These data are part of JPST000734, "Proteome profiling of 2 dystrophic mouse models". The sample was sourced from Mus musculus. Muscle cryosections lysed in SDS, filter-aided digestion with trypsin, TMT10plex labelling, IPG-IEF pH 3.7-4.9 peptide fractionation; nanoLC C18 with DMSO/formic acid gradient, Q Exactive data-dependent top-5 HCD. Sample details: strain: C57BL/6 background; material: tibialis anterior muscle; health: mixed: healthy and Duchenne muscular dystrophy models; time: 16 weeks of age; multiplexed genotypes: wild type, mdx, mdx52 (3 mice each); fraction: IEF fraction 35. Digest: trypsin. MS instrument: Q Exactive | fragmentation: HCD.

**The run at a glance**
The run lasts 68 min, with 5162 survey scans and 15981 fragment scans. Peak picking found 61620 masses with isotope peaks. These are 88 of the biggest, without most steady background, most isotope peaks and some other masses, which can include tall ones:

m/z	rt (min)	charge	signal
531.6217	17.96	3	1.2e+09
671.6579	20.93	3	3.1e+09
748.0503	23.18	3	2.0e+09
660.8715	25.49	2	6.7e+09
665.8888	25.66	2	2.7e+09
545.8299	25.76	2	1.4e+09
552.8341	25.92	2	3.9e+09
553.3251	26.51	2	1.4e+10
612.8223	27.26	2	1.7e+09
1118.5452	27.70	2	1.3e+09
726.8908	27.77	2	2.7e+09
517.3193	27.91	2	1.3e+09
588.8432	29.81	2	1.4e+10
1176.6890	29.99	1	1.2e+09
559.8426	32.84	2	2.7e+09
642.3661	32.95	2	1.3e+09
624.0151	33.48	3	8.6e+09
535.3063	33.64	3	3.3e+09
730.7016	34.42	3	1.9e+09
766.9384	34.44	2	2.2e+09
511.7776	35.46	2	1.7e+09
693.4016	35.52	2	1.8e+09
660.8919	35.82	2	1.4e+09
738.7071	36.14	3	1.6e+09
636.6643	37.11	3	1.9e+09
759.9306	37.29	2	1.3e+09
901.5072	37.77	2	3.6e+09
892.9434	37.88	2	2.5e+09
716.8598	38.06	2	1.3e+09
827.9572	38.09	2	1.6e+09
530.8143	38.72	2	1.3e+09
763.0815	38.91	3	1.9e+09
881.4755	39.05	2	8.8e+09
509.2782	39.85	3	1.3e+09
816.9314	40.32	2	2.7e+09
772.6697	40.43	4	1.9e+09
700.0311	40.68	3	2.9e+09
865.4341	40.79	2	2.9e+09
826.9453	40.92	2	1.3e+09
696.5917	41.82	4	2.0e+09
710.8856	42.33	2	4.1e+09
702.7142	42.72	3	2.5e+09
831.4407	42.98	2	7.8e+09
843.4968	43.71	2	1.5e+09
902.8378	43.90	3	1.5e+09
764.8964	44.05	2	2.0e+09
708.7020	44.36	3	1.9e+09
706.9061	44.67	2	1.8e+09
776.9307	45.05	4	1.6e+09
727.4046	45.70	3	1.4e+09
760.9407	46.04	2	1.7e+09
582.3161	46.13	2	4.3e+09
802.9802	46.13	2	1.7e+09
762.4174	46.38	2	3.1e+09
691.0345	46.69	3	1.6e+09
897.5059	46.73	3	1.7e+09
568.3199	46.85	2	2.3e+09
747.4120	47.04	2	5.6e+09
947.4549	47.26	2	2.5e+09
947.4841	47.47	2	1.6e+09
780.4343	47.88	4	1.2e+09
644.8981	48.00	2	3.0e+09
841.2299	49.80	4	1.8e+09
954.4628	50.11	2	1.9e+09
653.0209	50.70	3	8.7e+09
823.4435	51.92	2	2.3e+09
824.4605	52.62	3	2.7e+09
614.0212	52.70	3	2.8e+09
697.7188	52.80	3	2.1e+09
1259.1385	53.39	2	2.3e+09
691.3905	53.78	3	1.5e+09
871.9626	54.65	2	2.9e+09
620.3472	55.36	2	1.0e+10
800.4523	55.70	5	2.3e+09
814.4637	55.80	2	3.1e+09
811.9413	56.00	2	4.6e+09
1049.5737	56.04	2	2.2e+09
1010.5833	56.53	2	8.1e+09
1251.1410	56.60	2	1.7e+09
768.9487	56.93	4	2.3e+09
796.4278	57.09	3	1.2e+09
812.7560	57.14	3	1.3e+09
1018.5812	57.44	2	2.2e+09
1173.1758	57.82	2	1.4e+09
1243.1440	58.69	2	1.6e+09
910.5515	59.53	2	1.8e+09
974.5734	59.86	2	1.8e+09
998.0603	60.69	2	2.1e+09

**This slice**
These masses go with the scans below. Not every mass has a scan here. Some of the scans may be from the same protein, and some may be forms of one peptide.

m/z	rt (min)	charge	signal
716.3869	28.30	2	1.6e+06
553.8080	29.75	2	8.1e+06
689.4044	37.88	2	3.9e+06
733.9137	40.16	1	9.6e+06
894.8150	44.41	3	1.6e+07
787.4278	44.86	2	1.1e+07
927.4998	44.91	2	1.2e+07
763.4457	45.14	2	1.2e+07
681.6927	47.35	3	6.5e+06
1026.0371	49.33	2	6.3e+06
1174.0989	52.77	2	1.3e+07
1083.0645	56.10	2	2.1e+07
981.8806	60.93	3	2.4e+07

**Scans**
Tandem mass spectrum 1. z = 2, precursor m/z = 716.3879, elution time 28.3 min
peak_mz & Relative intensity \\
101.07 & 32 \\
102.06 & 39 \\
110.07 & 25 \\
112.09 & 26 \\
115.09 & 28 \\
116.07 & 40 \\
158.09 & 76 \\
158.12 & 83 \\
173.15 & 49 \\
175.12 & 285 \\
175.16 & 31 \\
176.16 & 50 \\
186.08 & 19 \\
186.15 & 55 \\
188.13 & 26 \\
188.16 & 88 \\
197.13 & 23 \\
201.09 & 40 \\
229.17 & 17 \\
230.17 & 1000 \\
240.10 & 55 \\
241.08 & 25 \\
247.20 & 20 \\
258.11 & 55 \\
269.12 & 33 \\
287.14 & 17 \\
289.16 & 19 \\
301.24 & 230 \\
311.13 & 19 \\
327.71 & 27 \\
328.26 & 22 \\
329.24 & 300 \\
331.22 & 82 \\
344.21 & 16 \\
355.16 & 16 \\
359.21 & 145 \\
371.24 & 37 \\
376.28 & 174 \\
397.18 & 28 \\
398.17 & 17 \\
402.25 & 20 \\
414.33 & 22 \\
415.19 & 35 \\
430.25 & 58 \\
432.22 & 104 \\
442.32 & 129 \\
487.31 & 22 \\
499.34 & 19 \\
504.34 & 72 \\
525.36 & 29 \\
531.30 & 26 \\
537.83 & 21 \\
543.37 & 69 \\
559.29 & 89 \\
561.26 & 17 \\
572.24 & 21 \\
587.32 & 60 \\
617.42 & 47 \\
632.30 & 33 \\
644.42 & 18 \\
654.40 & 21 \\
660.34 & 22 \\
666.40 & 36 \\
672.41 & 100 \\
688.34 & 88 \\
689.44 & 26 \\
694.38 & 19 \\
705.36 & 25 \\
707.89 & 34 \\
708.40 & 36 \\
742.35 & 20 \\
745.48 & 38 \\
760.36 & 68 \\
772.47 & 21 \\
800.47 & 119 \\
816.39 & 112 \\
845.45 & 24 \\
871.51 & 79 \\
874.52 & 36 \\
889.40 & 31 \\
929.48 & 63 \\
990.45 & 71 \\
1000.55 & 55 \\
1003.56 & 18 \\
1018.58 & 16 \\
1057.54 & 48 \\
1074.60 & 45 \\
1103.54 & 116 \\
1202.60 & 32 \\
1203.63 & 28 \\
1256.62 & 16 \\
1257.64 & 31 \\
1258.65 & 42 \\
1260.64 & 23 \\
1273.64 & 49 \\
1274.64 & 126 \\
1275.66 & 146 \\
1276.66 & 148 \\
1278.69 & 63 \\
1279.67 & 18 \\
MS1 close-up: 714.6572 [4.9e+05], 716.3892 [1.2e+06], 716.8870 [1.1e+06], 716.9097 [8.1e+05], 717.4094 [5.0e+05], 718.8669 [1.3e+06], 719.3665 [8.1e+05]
Putative peptide: (+229.16)-VLTEQAEQER, 99%
Fragment annotation: 101.07 = Imm-Q | 102.06 = Imm-E | 112.09 = Imm-R-NH3 | 158.09 = y1-NH3 | 175.12 = y1 | 230.17 = tag ion | 287.14 = y2-NH3 | 301.24 = a1 | 329.24 = b1 | 414.33 = a2 | 415.19 = y3-NH3 | 432.22 = y3 | 442.32 = b2 | 525.36 = b3-H2O | 543.37 = b3 | 561.26 = y4 | 632.30 = y5 | 644.42 = a4 | 654.40 = b4-H2O | 672.41 = b4 | 742.35 = y6-H2O | 760.36 = y6 | 772.47 = a5 | 800.47 = b5 | 871.51 = b6 | 889.40 = y7 | 990.45 = y8 | 1000.55 = b7 | 1103.54 = y9

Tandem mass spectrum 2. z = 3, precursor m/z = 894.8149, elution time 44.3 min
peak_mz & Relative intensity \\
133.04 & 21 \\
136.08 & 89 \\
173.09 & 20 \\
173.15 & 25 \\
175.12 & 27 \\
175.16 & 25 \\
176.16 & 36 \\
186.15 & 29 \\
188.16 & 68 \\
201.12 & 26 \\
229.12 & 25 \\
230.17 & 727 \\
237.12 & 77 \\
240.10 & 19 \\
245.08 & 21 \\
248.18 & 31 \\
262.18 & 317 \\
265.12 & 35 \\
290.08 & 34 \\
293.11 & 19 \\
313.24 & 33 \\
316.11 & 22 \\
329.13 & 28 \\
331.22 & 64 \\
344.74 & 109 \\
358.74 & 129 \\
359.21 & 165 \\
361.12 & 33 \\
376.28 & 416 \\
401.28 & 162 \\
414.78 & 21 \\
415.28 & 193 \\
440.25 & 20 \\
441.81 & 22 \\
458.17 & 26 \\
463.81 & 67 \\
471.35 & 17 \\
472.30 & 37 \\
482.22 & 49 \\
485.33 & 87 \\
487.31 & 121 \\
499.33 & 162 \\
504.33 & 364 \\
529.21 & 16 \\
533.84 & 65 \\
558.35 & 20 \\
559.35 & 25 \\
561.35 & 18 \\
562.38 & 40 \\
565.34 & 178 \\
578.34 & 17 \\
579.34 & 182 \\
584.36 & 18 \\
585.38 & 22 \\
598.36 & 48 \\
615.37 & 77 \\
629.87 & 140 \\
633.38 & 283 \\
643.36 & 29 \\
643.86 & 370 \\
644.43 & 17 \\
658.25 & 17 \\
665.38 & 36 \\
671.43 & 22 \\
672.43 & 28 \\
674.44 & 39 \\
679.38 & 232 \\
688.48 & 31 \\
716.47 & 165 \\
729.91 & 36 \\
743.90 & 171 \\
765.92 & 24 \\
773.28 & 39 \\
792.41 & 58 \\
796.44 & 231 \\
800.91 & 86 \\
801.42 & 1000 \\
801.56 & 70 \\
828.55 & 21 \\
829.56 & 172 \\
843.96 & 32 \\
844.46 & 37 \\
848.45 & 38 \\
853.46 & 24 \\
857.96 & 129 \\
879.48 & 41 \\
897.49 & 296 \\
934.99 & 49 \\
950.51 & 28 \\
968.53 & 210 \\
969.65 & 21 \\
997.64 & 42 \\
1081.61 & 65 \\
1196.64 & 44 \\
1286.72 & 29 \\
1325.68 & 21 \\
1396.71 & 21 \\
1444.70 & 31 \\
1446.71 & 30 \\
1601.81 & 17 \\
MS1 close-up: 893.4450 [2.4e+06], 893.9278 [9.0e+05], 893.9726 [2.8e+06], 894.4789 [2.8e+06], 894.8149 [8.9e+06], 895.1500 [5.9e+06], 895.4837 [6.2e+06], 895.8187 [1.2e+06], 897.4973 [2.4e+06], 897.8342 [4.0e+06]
Putative peptide: (+229.16)-EK(+229.16)LPAC(+57.02)EAEDLATYEQK(+229.16), 99%
Fragment annotation: 133.04 = Imm-C(cam) | 136.08 = Imm-Y | 173.09 = internal AT | 201.12 = internal DL-CO | 229.12 = internal DL | 230.17 = tag ion | 237.12 = internal TY-CO | 245.08 = internal ED | 265.12 = internal TY | 290.08 = internal C(+57.02)E | 293.11 = internal YE | 316.11 = internal AED | 329.13 = internal PAC(+57.02) | 331.22 = a1 | 358.74 = b2^2 | 359.21 = b1 | 361.12 = internal AC(+57.02)E | 376.28 = y1 | 415.28 = b3^2 | 458.17 = internal PAC(+57.02)E | 463.81 = b4^2 | 471.35 = internal K(+229.16)L | 487.31 = y2-NH3 | 499.33 = b5^2 | 504.33 = y2 | 529.21 = internal PAC(+57.02)EA | 579.34 = b6^2 | 615.37 = y3-H2O | 633.38 = y3 | 643.86 = b7^2 | 658.25 = internal PAC(+57.02)EAE | 679.38 = b8^2 | 688.48 = a2 | 716.47 = b2 | 743.90 = b9^2 | 792.41 = b10-H2O^2 | 796.44 = y4 | 801.42 = b10^2 | 801.56 = a3 | 829.56 = b3 | 857.96 = b11^2 | 879.48 = y5-H2O | 897.49 = y5 | 934.99 = b13-H2O^2 | 950.51 = y6-H2O | 968.53 = y6 | 969.65 = a5 | 997.64 = b5 | 1081.61 = y7 | 1196.64 = y8 | 1286.72 = b7 | 1325.68 = y9 | 1396.71 = y10 | 1601.81 = b10

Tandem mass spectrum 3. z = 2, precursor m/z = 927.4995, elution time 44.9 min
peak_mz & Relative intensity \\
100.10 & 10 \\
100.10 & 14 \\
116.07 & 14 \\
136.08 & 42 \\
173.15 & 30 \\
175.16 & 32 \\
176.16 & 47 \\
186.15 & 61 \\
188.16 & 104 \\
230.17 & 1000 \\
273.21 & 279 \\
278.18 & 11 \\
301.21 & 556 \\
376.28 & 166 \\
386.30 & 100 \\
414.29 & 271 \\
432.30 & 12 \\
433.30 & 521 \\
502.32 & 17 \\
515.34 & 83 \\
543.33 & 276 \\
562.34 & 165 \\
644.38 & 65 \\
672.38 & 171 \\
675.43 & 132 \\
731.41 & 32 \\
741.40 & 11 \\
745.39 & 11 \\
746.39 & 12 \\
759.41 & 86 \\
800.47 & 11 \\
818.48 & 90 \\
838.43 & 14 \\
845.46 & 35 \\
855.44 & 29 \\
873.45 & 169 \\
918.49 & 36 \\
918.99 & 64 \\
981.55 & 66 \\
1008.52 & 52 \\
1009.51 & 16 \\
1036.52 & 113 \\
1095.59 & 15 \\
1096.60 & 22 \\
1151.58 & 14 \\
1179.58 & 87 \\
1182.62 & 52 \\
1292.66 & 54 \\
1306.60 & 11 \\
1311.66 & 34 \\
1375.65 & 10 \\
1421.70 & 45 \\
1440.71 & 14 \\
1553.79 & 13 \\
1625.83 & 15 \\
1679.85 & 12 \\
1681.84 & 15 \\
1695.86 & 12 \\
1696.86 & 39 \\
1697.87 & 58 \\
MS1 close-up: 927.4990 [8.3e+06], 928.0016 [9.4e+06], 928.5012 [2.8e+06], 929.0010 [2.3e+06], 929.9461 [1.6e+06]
Putative peptide: (+229.16)-ALEESNYE(+14.02)LEGK(+229.16), 90%
Fragment annotation: 136.08 = Imm-Y | 230.17 = tag ion | 273.21 = a1 | 301.21 = b1 | 376.28 = y1 | 386.30 = a2 | 414.29 = b2 | 433.30 = y2 | 515.34 = a3 | 543.33 = b3 | 562.34 = y3 | 644.38 = a4 | 672.38 = b4 | 675.43 = y4 | 731.41 = a5 | 741.40 = b5-H2O | 759.41 = b5 | 800.47 = y5-H2O | 818.48 = y5 | 845.46 = a6 | 855.44 = b6-H2O | 873.45 = b6 | 918.49 = parent-H2O^2 | 918.99 = parent-NH3^2 | 981.55 = y6 | 1008.52 = a7 | 1036.52 = b7 | 1095.59 = y7 | 1151.58 = a8 | 1179.58 = b8 | 1182.62 = y8 | 1292.66 = b9 | 1311.66 = y9 | 1421.70 = b10 | 1440.71 = y10 | 1553.79 = y11

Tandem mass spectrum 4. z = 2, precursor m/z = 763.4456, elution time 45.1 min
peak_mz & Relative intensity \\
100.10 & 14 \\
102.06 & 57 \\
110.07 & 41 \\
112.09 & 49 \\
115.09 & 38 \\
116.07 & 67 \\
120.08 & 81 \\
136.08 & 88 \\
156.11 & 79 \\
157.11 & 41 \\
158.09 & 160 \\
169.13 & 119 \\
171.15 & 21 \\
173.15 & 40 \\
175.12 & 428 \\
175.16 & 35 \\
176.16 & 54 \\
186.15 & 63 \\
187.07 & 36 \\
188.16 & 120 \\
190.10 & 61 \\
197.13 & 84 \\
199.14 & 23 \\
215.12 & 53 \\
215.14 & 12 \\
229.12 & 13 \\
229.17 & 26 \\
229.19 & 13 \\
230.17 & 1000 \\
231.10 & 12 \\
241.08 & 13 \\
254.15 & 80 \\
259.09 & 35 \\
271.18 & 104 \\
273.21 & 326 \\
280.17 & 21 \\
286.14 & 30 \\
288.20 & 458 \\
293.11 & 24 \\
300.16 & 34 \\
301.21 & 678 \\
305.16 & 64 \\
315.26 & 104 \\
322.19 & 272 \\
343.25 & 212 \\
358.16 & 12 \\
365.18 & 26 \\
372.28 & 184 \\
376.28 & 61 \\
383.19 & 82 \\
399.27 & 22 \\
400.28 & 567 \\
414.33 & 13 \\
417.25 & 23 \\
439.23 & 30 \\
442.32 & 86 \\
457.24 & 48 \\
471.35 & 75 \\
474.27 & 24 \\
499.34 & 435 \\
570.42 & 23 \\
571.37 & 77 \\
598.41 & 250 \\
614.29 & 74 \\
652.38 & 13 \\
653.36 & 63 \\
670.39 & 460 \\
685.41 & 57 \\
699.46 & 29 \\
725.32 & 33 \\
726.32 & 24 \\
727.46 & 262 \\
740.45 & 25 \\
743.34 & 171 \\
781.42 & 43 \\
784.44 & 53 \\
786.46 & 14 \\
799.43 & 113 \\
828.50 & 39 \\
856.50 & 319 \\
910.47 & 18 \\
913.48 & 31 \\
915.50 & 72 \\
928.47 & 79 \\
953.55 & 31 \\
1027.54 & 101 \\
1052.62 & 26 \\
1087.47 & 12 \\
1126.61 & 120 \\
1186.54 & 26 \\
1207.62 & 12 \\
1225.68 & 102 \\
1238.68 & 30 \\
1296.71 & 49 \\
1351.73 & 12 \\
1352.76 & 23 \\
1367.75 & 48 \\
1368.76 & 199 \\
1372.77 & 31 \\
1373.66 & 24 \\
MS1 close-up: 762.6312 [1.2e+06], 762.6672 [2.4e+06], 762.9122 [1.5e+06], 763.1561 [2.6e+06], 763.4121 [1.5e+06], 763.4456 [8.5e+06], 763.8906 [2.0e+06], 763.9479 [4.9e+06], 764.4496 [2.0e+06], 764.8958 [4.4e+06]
Putative peptide: (+229.16)-AVVVEEPVGELR, 99%
Fragment annotation: 102.06 = Imm-E | 112.09 = Imm-R-NH3 | 157.11 = y1-H2O | 158.09 = y1-NH3 | 169.13 = internal PV-CO | 171.15 = internal VV-CO | 175.12 = y1 | 187.07 = internal GE | 197.13 = internal PV | 199.14 = internal VV | 229.12 = internal VE | 230.17 = tag ion | 231.10 = internal EE-CO | 241.08 = internal EE-H2O | 254.15 = internal PVG | 259.09 = internal EE | 271.18 = y2-NH3 | 273.21 = a1 | 286.14 = internal VGE | 288.20 = y2 | 300.16 = internal GEL | 301.21 = b1 | 358.16 = internal VEE | 372.28 = a2 | 383.19 = internal EPVG | 400.28 = b2 | 417.25 = y3 | 457.24 = y4-NH3 | 471.35 = a3 | 474.27 = y4 | 499.34 = b3 | 570.42 = a4 | 598.41 = b4 | 652.38 = y6-H2O | 653.36 = y6-NH3 | 670.39 = y6 | 699.46 = a5 | 727.46 = b5 | 781.42 = y7-H2O | 799.43 = y7 | 828.50 = a6 | 856.50 = b6 | 910.47 = y8-H2O | 928.47 = y8 | 953.55 = b7 | 1027.54 = y9 | 1052.62 = b8 | 1126.61 = y10 | 1225.68 = y11 | 1238.68 = b10

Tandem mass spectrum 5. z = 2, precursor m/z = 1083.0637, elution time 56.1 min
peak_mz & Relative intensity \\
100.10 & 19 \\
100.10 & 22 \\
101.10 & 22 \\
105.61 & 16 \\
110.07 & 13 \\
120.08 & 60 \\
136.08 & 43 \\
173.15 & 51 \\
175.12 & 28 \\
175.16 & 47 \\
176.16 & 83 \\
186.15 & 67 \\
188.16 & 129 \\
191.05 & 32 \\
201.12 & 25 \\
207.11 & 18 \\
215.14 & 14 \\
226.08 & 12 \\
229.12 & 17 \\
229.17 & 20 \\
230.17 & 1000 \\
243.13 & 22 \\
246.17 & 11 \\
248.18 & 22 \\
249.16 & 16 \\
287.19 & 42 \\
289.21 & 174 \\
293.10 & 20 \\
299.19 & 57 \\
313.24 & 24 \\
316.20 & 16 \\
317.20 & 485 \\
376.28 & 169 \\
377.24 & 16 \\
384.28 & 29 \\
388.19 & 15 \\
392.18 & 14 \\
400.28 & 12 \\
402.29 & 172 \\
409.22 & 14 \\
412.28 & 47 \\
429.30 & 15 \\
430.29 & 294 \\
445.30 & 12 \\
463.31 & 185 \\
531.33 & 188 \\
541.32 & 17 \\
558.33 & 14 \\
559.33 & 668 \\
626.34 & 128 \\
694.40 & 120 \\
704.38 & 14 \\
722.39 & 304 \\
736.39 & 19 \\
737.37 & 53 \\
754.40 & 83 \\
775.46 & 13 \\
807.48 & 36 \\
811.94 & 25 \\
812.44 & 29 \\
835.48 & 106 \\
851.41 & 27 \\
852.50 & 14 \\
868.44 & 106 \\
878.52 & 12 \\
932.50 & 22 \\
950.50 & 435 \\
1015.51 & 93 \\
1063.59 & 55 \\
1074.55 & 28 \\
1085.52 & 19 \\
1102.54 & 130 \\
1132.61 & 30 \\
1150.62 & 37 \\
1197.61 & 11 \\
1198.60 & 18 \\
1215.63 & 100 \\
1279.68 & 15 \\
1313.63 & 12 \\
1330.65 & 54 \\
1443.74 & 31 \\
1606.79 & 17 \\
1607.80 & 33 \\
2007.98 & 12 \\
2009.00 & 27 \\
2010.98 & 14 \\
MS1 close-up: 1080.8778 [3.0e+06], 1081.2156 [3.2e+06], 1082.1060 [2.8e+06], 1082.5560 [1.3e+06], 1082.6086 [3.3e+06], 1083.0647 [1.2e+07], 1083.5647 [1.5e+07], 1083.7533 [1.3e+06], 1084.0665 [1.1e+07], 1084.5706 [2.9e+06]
Putative peptide: (+229.16)-SLEYLDLSFNQM(+31.99)SK(+229.16), 90%
Fragment annotation: 120.08 = Imm-F | 136.08 = Imm-Y | 201.12 = internal LS | 215.14 = internal LE-CO | 229.12 = internal LD | 230.17 = tag ion | 243.13 = internal LE | 289.21 = a1 | 317.20 = b1 | 376.28 = y1 | 392.18 = internal YLD | 402.29 = a2 | 412.28 = b2-H2O | 430.29 = b2 | 445.30 = y2-H2O | 463.31 = y2 | 531.33 = a3 | 541.32 = b3-H2O | 559.33 = b3 | 626.34 = y3 | 694.40 = a4 | 704.38 = b4-H2O | 722.39 = b4 | 736.39 = y4-H2O | 737.37 = y4-NH3 | 754.40 = y4 | 807.48 = a5 | 835.48 = b5 | 851.41 = y5-NH3 | 868.44 = y5 | 932.50 = b6-H2O | 950.50 = b6 | 1015.51 = y6 | 1063.59 = b7 | 1074.55 = parent-NH3^2 | 1085.52 = y7-NH3 | 1102.54 = y7 | 1132.61 = b8-H2O | 1150.62 = b8 | 1197.61 = y8-H2O | 1198.60 = y8-NH3 | 1215.63 = y8 | 1279.68 = b9-H2O | 1313.63 = y9-NH3 | 1330.65 = y9 | 1443.74 = y10 | 1606.79 = y11

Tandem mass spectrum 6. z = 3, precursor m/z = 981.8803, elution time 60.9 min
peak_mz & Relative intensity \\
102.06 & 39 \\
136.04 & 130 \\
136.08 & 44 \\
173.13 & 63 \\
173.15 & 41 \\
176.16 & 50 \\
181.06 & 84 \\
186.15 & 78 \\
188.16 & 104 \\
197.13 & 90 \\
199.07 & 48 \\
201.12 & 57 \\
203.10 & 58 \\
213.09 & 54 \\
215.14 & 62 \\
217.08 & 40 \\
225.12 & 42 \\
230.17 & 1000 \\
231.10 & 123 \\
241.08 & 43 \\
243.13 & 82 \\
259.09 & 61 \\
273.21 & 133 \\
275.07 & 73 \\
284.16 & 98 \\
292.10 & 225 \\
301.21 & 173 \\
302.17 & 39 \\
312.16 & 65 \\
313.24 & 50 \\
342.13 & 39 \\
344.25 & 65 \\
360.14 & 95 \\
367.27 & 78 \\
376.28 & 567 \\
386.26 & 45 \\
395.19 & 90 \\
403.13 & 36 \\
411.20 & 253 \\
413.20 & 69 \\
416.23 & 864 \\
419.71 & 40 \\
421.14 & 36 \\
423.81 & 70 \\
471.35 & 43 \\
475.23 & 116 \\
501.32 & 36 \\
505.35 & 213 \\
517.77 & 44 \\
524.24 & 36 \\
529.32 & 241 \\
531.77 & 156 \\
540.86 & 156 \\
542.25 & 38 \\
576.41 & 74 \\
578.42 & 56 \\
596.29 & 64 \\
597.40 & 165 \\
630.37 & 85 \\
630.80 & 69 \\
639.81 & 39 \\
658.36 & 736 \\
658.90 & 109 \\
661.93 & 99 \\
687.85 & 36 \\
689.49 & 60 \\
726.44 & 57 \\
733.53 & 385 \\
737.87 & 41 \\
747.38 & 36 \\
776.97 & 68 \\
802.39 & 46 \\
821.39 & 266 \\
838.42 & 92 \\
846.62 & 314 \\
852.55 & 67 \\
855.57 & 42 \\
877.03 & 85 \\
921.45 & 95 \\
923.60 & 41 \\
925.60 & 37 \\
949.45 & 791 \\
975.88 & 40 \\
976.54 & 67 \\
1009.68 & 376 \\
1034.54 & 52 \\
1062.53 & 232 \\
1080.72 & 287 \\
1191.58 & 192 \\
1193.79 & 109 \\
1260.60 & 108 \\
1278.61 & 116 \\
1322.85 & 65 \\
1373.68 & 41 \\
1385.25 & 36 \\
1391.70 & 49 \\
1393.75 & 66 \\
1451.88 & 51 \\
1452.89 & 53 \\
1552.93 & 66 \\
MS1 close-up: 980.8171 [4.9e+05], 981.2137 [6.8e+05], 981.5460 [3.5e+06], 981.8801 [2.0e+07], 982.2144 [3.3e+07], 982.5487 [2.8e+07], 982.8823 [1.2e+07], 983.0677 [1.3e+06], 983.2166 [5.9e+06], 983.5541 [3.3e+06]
Putative peptide: (+229.16)-ADLEM(+31.99)QIESLTEELAYLK(+229.16)K(+229.16), 90%
Fragment annotation: 102.06 = Imm-E | 136.08 = Imm-Y | 173.13 = internal SL-CO | 197.13 = internal LT-H2O | 199.07 = internal ES-H2O | 201.12 = internal SL | 203.10 = internal TE-CO | 213.09 = internal TE-H2O | 215.14 = internal LT | 217.08 = internal ES | 225.12 = internal LE-H2O | 230.17 = tag ion | 231.10 = internal TE | 241.08 = internal EE-H2O | 243.13 = internal LE | 259.09 = internal EE | 273.21 = a1 | 284.16 = internal SLT-H2O | 292.10 = internal M(+31.99)Q | 301.21 = b1 | 302.17 = internal SLT | 342.13 = internal TEE-H2O | 360.14 = internal TEE | 367.27 = y2^2 | 376.28 = y1 | 403.13 = internal EM(+31.99)Q-H2O | 416.23 = b2 | 421.14 = internal EM(+31.99)Q | 423.81 = y3^2 | 471.35 = internal LK(+229.16) | 501.32 = a3 | 505.35 = y4^2 | 529.32 = b3 | 540.86 = y5^2 | 597.40 = y6^2 | 630.37 = a4 | 658.36 = b4 | 661.93 = y7^2 | 726.44 = y8^2 | 733.53 = y2 | 776.97 = y9^2 | 821.39 = b5 | 846.62 = y3 | 877.03 = y11^2 | 921.45 = a6 | 949.45 = b6 | 975.88 = parent-H2O^3 | 1009.68 = y4 | 1034.54 = a7 | 1062.53 = b7 | 1080.72 = y5 | 1191.58 = b8 | 1193.79 = y6 | 1260.60 = b9-H2O | 1278.61 = b9 | 1322.85 = y7 | 1373.68 = b10-H2O | 1391.70 = b10 | 1451.88 = y8 | 1452.89 = y8 M+1 | 1552.93 = y9

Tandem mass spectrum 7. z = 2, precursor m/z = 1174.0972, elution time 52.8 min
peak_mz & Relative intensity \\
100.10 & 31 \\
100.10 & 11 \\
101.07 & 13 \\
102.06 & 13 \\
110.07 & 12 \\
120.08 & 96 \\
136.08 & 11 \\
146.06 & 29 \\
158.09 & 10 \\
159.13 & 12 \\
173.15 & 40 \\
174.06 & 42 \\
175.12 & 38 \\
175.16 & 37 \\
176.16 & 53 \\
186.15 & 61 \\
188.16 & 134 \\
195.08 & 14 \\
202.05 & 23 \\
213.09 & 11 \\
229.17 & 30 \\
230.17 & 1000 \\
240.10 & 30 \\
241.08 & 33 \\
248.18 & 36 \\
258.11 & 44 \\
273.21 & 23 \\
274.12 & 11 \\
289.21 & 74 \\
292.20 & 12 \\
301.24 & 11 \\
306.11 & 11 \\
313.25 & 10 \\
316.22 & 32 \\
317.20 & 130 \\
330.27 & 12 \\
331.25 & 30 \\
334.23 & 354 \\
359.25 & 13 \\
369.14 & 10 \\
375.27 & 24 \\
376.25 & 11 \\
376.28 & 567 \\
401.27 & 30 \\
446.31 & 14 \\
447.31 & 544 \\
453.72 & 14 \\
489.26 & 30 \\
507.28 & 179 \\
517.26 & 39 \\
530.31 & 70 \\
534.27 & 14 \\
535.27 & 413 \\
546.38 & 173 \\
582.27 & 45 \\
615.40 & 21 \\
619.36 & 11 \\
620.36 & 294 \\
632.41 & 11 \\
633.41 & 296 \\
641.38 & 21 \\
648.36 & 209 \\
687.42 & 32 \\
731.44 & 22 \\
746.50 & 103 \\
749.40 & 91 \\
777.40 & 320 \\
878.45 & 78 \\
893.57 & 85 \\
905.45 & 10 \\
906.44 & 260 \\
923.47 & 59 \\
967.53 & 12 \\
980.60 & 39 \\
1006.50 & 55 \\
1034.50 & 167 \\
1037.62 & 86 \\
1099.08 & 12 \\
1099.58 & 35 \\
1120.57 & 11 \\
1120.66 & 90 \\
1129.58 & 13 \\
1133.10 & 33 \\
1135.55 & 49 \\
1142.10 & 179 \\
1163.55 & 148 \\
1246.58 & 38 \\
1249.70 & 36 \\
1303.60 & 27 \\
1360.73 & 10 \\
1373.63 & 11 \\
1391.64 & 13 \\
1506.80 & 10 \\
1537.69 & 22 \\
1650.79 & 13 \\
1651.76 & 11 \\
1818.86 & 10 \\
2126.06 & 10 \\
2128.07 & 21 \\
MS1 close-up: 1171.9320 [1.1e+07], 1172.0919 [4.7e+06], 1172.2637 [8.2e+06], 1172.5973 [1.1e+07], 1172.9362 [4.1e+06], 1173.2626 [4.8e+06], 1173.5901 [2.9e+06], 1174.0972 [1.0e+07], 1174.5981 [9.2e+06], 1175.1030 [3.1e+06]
Putative peptide: (+229.16)-SW(+31.99)IEEQEM(+15.99)GSFLSVAK(+229.16), 90%
Fragment annotation: 101.07 = Imm-Q | 102.06 = Imm-E | 120.08 = Imm-F | 230.17 = tag ion | 240.10 = internal EQ-H2O | 258.11 = internal EQ | 289.21 = a1 | 317.20 = b1 | 359.25 = y1-NH3 | 376.28 = y1 | 447.31 = y2 | 507.28 = a2 | 517.26 = b2-H2O | 535.27 = b2 | 546.38 = y3 | 615.40 = y4-H2O | 620.36 = a3 | 633.41 = y4 | 648.36 = b3 | 746.50 = y5 | 749.40 = a4 | 777.40 = b4 | 878.45 = a5 | 893.57 = y6 | 906.44 = b5 | 980.60 = y7 | 1006.50 = a6 | 1034.50 = b6 | 1037.62 = y8 | 1120.66 = y9-CH4SO | 1135.55 = a7 | 1142.10 = parent-CH4SO^2 | 1163.55 = b7 | 1246.58 = b8-CH4SO | 1249.70 = y10-CH4SO | 1303.60 = b9-CH4SO | 1506.80 = y12-CH4SO | 1537.69 = b11-CH4SO | 1650.79 = b12-CH4SO

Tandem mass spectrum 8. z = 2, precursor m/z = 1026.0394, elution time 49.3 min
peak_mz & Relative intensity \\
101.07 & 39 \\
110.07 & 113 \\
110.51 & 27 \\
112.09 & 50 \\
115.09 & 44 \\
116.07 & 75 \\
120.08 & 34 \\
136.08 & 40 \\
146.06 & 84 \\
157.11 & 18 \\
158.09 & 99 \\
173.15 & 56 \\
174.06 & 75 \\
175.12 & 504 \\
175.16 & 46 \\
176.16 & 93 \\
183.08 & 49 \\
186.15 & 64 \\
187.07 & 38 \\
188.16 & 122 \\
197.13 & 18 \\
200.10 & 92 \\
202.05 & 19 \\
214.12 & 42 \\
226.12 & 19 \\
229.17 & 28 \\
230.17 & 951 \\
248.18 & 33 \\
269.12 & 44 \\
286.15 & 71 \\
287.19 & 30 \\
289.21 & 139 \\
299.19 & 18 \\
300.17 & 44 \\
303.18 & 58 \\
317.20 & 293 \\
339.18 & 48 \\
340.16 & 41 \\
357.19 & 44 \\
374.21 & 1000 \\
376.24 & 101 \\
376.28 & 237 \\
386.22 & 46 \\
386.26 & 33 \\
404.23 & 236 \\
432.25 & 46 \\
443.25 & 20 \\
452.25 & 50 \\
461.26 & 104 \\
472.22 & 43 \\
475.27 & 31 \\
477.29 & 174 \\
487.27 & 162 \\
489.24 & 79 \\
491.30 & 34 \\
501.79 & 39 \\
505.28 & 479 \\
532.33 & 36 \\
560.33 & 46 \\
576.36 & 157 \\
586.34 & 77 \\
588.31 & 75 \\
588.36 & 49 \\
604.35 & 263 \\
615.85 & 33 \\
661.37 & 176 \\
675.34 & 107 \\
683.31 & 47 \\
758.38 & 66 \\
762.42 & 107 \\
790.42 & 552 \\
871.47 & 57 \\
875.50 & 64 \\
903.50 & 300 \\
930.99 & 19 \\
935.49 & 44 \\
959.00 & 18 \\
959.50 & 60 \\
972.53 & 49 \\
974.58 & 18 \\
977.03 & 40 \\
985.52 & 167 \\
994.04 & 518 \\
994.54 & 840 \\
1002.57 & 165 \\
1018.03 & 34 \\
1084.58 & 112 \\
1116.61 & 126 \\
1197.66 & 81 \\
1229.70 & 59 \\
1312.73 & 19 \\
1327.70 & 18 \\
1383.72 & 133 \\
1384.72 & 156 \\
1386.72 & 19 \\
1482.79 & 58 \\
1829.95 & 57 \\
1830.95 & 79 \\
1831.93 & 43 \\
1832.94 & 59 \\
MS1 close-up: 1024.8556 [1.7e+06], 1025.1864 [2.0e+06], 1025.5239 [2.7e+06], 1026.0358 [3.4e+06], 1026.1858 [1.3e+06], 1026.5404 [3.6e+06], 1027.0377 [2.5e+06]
Putative peptide: (+229.16)-SSTVGEIVNLM(+15.99)SVDAQR, 99%
Fragment annotation: 101.07 = Imm-Q | 112.09 = Imm-R-NH3 | 157.11 = y1-H2O | 158.09 = y1-NH3 | 175.12 = y1 | 187.07 = internal GE | 200.10 = internal AQ | 214.12 = internal VN | 230.17 = tag ion | 286.15 = y2-NH3 | 289.21 = a1 | 303.18 = y2 | 317.20 = b1 | 357.19 = y3-NH3 | 374.21 = y3 | 376.24 = a2 | 386.22 = b2-H2O | 404.23 = b2 | 472.22 = y4-NH3 | 477.29 = a3 | 487.27 = b3-H2O | 489.24 = y4 | 505.28 = b3 | 576.36 = a4 | 586.34 = b4-H2O | 588.31 = y5 | 604.35 = b4 | 661.37 = b5 | 675.34 = y6 | 758.38 = y7-CH4SO | 762.42 = a6 | 790.42 = b6 | 871.47 = y8-CH4SO | 875.50 = a7 | 903.50 = b7 | 974.58 = a8 | 994.04 = parent-CH4SO^2 | 994.54 = parent-CH4SO^2 M+1 | 1002.57 = b8 | 1084.58 = y10-CH4SO | 1116.61 = b9 | 1197.66 = y11-CH4SO | 1229.70 = b10 | 1312.73 = b11-CH4SO | 1383.72 = y13-CH4SO | 1384.72 = y13-CH4SO M+1 | 1482.79 = y14-CH4SO

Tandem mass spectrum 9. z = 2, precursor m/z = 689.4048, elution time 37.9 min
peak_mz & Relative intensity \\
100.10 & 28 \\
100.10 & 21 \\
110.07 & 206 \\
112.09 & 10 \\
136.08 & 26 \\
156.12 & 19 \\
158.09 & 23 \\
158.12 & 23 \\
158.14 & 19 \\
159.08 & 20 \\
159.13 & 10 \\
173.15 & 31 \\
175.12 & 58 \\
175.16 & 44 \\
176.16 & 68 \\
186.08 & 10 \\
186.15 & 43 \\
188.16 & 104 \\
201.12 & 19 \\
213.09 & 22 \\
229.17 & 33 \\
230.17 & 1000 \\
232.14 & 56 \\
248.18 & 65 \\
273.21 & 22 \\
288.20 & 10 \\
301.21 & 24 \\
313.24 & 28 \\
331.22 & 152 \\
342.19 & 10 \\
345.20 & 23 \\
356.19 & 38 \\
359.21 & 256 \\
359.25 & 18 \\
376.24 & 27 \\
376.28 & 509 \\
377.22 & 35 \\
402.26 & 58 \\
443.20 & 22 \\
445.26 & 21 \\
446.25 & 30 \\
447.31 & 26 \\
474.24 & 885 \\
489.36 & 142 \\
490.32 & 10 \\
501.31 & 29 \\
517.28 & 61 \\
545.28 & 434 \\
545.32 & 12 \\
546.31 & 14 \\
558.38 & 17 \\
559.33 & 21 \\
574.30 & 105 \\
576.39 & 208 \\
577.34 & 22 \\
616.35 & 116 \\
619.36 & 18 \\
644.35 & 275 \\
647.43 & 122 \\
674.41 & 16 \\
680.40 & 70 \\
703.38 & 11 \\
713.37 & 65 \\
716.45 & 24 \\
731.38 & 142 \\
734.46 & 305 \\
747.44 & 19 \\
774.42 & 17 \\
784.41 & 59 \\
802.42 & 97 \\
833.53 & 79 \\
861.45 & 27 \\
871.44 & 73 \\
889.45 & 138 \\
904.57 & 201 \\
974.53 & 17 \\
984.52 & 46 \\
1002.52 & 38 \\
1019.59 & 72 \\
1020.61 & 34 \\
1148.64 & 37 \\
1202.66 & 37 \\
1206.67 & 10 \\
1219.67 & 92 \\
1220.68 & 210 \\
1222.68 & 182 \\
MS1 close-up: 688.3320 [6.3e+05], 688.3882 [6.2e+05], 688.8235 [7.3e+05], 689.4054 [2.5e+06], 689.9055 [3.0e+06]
Putative peptide: (+229.16)-EDAVSASLK(+229.16), 99%
Fragment annotation: 159.08 = internal SA | 201.12 = internal SL | 230.17 = tag ion | 331.22 = a1 | 359.21 = b1 | 359.25 = y1-NH3 | 376.28 = y1 | 446.25 = a2 | 474.24 = b2 | 489.36 = y2 | 517.28 = a3 | 545.28 = b3 | 558.38 = y3-H2O | 576.39 = y3 | 616.35 = a4 | 644.35 = b4 | 647.43 = y4 | 680.40 = parent-H2O^2 | 703.38 = a5 | 713.37 = b5-H2O | 716.45 = y5-H2O | 731.38 = b5 | 734.46 = y5 | 774.42 = a6 | 784.41 = b6-H2O | 802.42 = b6 | 833.53 = y6 | 861.45 = a7 | 871.44 = b7-H2O | 889.45 = b7 | 904.57 = y7 | 974.53 = a8 | 984.52 = b8-H2O | 1002.52 = b8 | 1019.59 = y8

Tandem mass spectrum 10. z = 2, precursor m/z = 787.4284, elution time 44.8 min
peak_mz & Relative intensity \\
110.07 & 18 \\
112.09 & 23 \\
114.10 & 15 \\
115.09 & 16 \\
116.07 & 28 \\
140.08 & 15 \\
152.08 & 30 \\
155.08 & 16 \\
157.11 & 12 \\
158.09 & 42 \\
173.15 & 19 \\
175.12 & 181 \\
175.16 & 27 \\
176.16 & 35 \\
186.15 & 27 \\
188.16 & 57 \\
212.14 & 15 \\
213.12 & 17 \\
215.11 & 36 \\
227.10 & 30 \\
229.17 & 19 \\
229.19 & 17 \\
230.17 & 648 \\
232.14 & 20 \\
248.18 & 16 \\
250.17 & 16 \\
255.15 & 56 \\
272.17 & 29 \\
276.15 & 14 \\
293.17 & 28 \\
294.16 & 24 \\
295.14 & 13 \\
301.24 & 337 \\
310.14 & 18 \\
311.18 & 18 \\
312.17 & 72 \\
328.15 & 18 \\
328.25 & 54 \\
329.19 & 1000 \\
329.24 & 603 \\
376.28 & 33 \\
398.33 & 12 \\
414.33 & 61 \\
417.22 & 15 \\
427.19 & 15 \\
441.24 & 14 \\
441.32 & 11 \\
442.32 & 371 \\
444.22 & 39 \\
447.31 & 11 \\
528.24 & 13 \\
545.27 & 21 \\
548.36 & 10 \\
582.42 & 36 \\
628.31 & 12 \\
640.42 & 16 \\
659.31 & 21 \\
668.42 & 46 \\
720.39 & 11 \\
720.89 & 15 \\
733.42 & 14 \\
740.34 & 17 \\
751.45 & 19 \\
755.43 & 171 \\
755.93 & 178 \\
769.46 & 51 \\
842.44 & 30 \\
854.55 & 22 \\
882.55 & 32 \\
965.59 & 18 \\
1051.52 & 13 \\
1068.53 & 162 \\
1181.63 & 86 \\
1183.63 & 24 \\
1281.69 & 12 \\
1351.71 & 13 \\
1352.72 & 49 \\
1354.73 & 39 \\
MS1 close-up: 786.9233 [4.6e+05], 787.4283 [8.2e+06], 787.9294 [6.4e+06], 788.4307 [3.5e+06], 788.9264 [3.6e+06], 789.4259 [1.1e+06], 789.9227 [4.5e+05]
Putative peptide: (+229.16)-VLPETLM(+15.99)TDGPR, 99%
Fragment annotation: 112.09 = Imm-R-NH3 | 155.08 = internal GP | 157.11 = y1-H2O | 158.09 = y1-NH3 | 175.12 = y1 | 227.10 = internal PE | 230.17 = tag ion | 255.15 = y2-NH3 | 272.17 = y2 | 301.24 = a1 | 310.14 = internal PET-H2O | 311.18 = y3-H2O | 312.17 = y3-NH3 | 328.15 = internal PET | 329.19 = y3 | 329.24 = b1 | 414.33 = a2 | 427.19 = y4-NH3 | 441.24 = internal LPET | 442.32 = b2 | 444.22 = y4 | 528.24 = y5-NH3 | 545.27 = y5 | 628.31 = y6-CH4SO | 640.42 = a4 | 668.42 = b4 | 751.45 = b5-H2O | 755.43 = parent-CH4SO^2 | 755.93 = parent-CH4SO^2 M+1 | 769.46 = b5 | 842.44 = y8-CH4SO | 854.55 = a6 | 882.55 = b6 | 965.59 = b7-CH4SO | 1068.53 = y10-CH4SO

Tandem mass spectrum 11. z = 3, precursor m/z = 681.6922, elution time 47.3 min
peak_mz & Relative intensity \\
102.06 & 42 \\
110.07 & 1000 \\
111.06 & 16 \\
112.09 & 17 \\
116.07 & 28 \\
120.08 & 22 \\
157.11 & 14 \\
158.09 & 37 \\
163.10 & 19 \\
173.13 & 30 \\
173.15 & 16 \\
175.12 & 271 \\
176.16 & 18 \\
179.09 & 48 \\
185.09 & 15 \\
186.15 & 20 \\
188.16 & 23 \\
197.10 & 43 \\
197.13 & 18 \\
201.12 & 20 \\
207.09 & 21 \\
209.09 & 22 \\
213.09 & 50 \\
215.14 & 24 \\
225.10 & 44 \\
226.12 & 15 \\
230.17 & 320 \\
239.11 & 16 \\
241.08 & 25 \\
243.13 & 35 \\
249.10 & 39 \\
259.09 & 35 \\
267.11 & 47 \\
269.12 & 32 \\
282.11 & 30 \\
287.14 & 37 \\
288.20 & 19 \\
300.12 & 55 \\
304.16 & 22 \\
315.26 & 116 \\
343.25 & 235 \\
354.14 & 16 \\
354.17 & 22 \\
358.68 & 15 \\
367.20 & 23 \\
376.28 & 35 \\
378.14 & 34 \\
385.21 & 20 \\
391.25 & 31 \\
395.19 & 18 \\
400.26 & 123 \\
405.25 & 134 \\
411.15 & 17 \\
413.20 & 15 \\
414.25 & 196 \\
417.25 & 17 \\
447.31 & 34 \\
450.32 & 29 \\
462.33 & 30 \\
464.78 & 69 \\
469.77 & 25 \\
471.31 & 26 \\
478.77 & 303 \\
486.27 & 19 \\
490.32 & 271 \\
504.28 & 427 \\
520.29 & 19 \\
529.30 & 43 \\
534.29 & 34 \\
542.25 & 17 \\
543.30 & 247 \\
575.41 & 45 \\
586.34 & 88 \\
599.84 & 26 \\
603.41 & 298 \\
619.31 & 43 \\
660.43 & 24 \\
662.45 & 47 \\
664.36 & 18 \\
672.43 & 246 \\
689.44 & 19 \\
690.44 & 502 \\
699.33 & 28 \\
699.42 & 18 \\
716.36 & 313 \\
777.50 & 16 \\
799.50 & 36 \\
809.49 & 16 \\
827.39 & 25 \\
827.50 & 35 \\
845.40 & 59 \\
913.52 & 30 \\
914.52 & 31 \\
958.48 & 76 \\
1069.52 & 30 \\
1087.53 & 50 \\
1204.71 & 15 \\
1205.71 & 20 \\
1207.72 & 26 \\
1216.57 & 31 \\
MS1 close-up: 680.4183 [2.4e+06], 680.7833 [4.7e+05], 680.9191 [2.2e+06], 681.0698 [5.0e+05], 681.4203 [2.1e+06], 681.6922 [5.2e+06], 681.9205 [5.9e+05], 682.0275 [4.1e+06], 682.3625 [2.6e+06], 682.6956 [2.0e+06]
Putative peptide: (+229.16)-IFLSHEELEPDSIER, 99%
Fragment annotation: 102.06 = Imm-E | 110.07 = Imm-H | 112.09 = Imm-R-NH3 | 120.08 = Imm-F | 157.11 = y1-H2O | 158.09 = y1-NH3 | 173.13 = internal LS-CO | 175.12 = y1 | 185.09 = internal PD-CO | 197.10 = internal SH-CO | 201.12 = internal LS | 207.09 = internal SH-H2O | 213.09 = internal PD | 215.14 = internal EL-CO | 225.10 = internal SH | 230.17 = tag ion | 239.11 = internal HE-CO | 241.08 = internal EE-H2O | 243.13 = internal EL | 249.10 = internal HE-H2O | 259.09 = internal EE | 267.11 = internal HE | 282.11 = internal PDS-H2O | 287.14 = y2-NH3 | 300.12 = internal PDS | 304.16 = y2 | 315.26 = a1 | 343.25 = b1 | 354.14 = internal SHE | 358.68 = y6^2 | 405.25 = b5-H2O^2 | 413.20 = internal PDSI | 414.25 = b5^2 | 417.25 = y3 | 462.33 = a2 | 469.77 = b6-H2O^2 | 478.77 = b6^2 | 486.27 = y4-H2O | 490.32 = b2 | 504.28 = y4 | 534.29 = b7-H2O^2 | 542.25 = internal PDSIE | 543.30 = b7^2 | 575.41 = a3 | 599.84 = b8^2 | 603.41 = b3 | 619.31 = y5 | 662.45 = a4 | 664.36 = b9^2 | 672.43 = b4-H2O | 690.44 = b4 | 699.33 = y6-NH3 | 716.36 = y6 | 799.50 = a5 | 809.49 = b5-H2O | 827.39 = y7-H2O | 827.50 = b5 | 845.40 = y7 | 958.48 = y8 | 1069.52 = y9-H2O | 1087.53 = y9 | 1216.57 = y10

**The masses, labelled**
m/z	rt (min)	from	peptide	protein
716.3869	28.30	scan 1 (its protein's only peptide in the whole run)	(+229.16)-VLTEQAEQER	UPF0415 protein C7orf25 homolog (Q91WD4) (rests on one peptide)
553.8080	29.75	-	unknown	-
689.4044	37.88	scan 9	(+229.16)-EDAVSASLK(+229.16)	Lum
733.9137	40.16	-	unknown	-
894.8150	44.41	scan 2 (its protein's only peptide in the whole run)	(+229.16)-EK(+229.16)LPAC(+57.02)EAEDLATYEQK(+229.16)	Mrps27 (rests on one peptide)
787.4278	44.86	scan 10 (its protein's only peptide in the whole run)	(+229.16)-VLPETLM(+15.99)TDGPR	Tcp11l2 (rests on one peptide)
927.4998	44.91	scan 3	(+229.16)-ALEESNYE(+14.02)LEGK(+229.16)	KRT10 of Homo sapiens (or a close relative), a contaminant
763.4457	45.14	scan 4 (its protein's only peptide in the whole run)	(+229.16)-AVVVEEPVGELR	Pfas (rests on one peptide)
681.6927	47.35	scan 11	(+229.16)-IFLSHEELEPDSIER	Abcc1
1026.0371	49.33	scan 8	(+229.16)-SSTVGEIVNLM(+15.99)SVDAQR	Abcc1
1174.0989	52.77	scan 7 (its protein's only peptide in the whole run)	(+229.16)-SW(+31.99)IEEQEM(+15.99)GSFLSVAK(+229.16)	Lap3 (rests on one peptide)
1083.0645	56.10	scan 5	(+229.16)-SLEYLDLSFNQM(+31.99)SK(+229.16)	Lum
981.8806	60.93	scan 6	(+229.16)-ADLEM(+31.99)QIESLTEELAYLK(+229.16)K(+229.16)	KRT10 of Homo sapiens (or a close relative), a contaminant

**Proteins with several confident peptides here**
- Scans 3 and 6: 2 peptides of Keratin, type I cytoskeletal 10 (KRT10, P13645, Homo sapiens), a common contaminant. These scans cover residues 166-177 and 267-285 of its 584 residues.
- Scans 5 and 9: 2 peptides of Lumican (Lum, P51885). These scans cover residues 173-181 and 185-198 of its 338 residues.
- Scans 8 and 11: 2 peptides of Multidrug resistance-associated protein 1 (Abcc1, O35379). These scans cover residues 418-434 and 619-633 of its 1528 residues.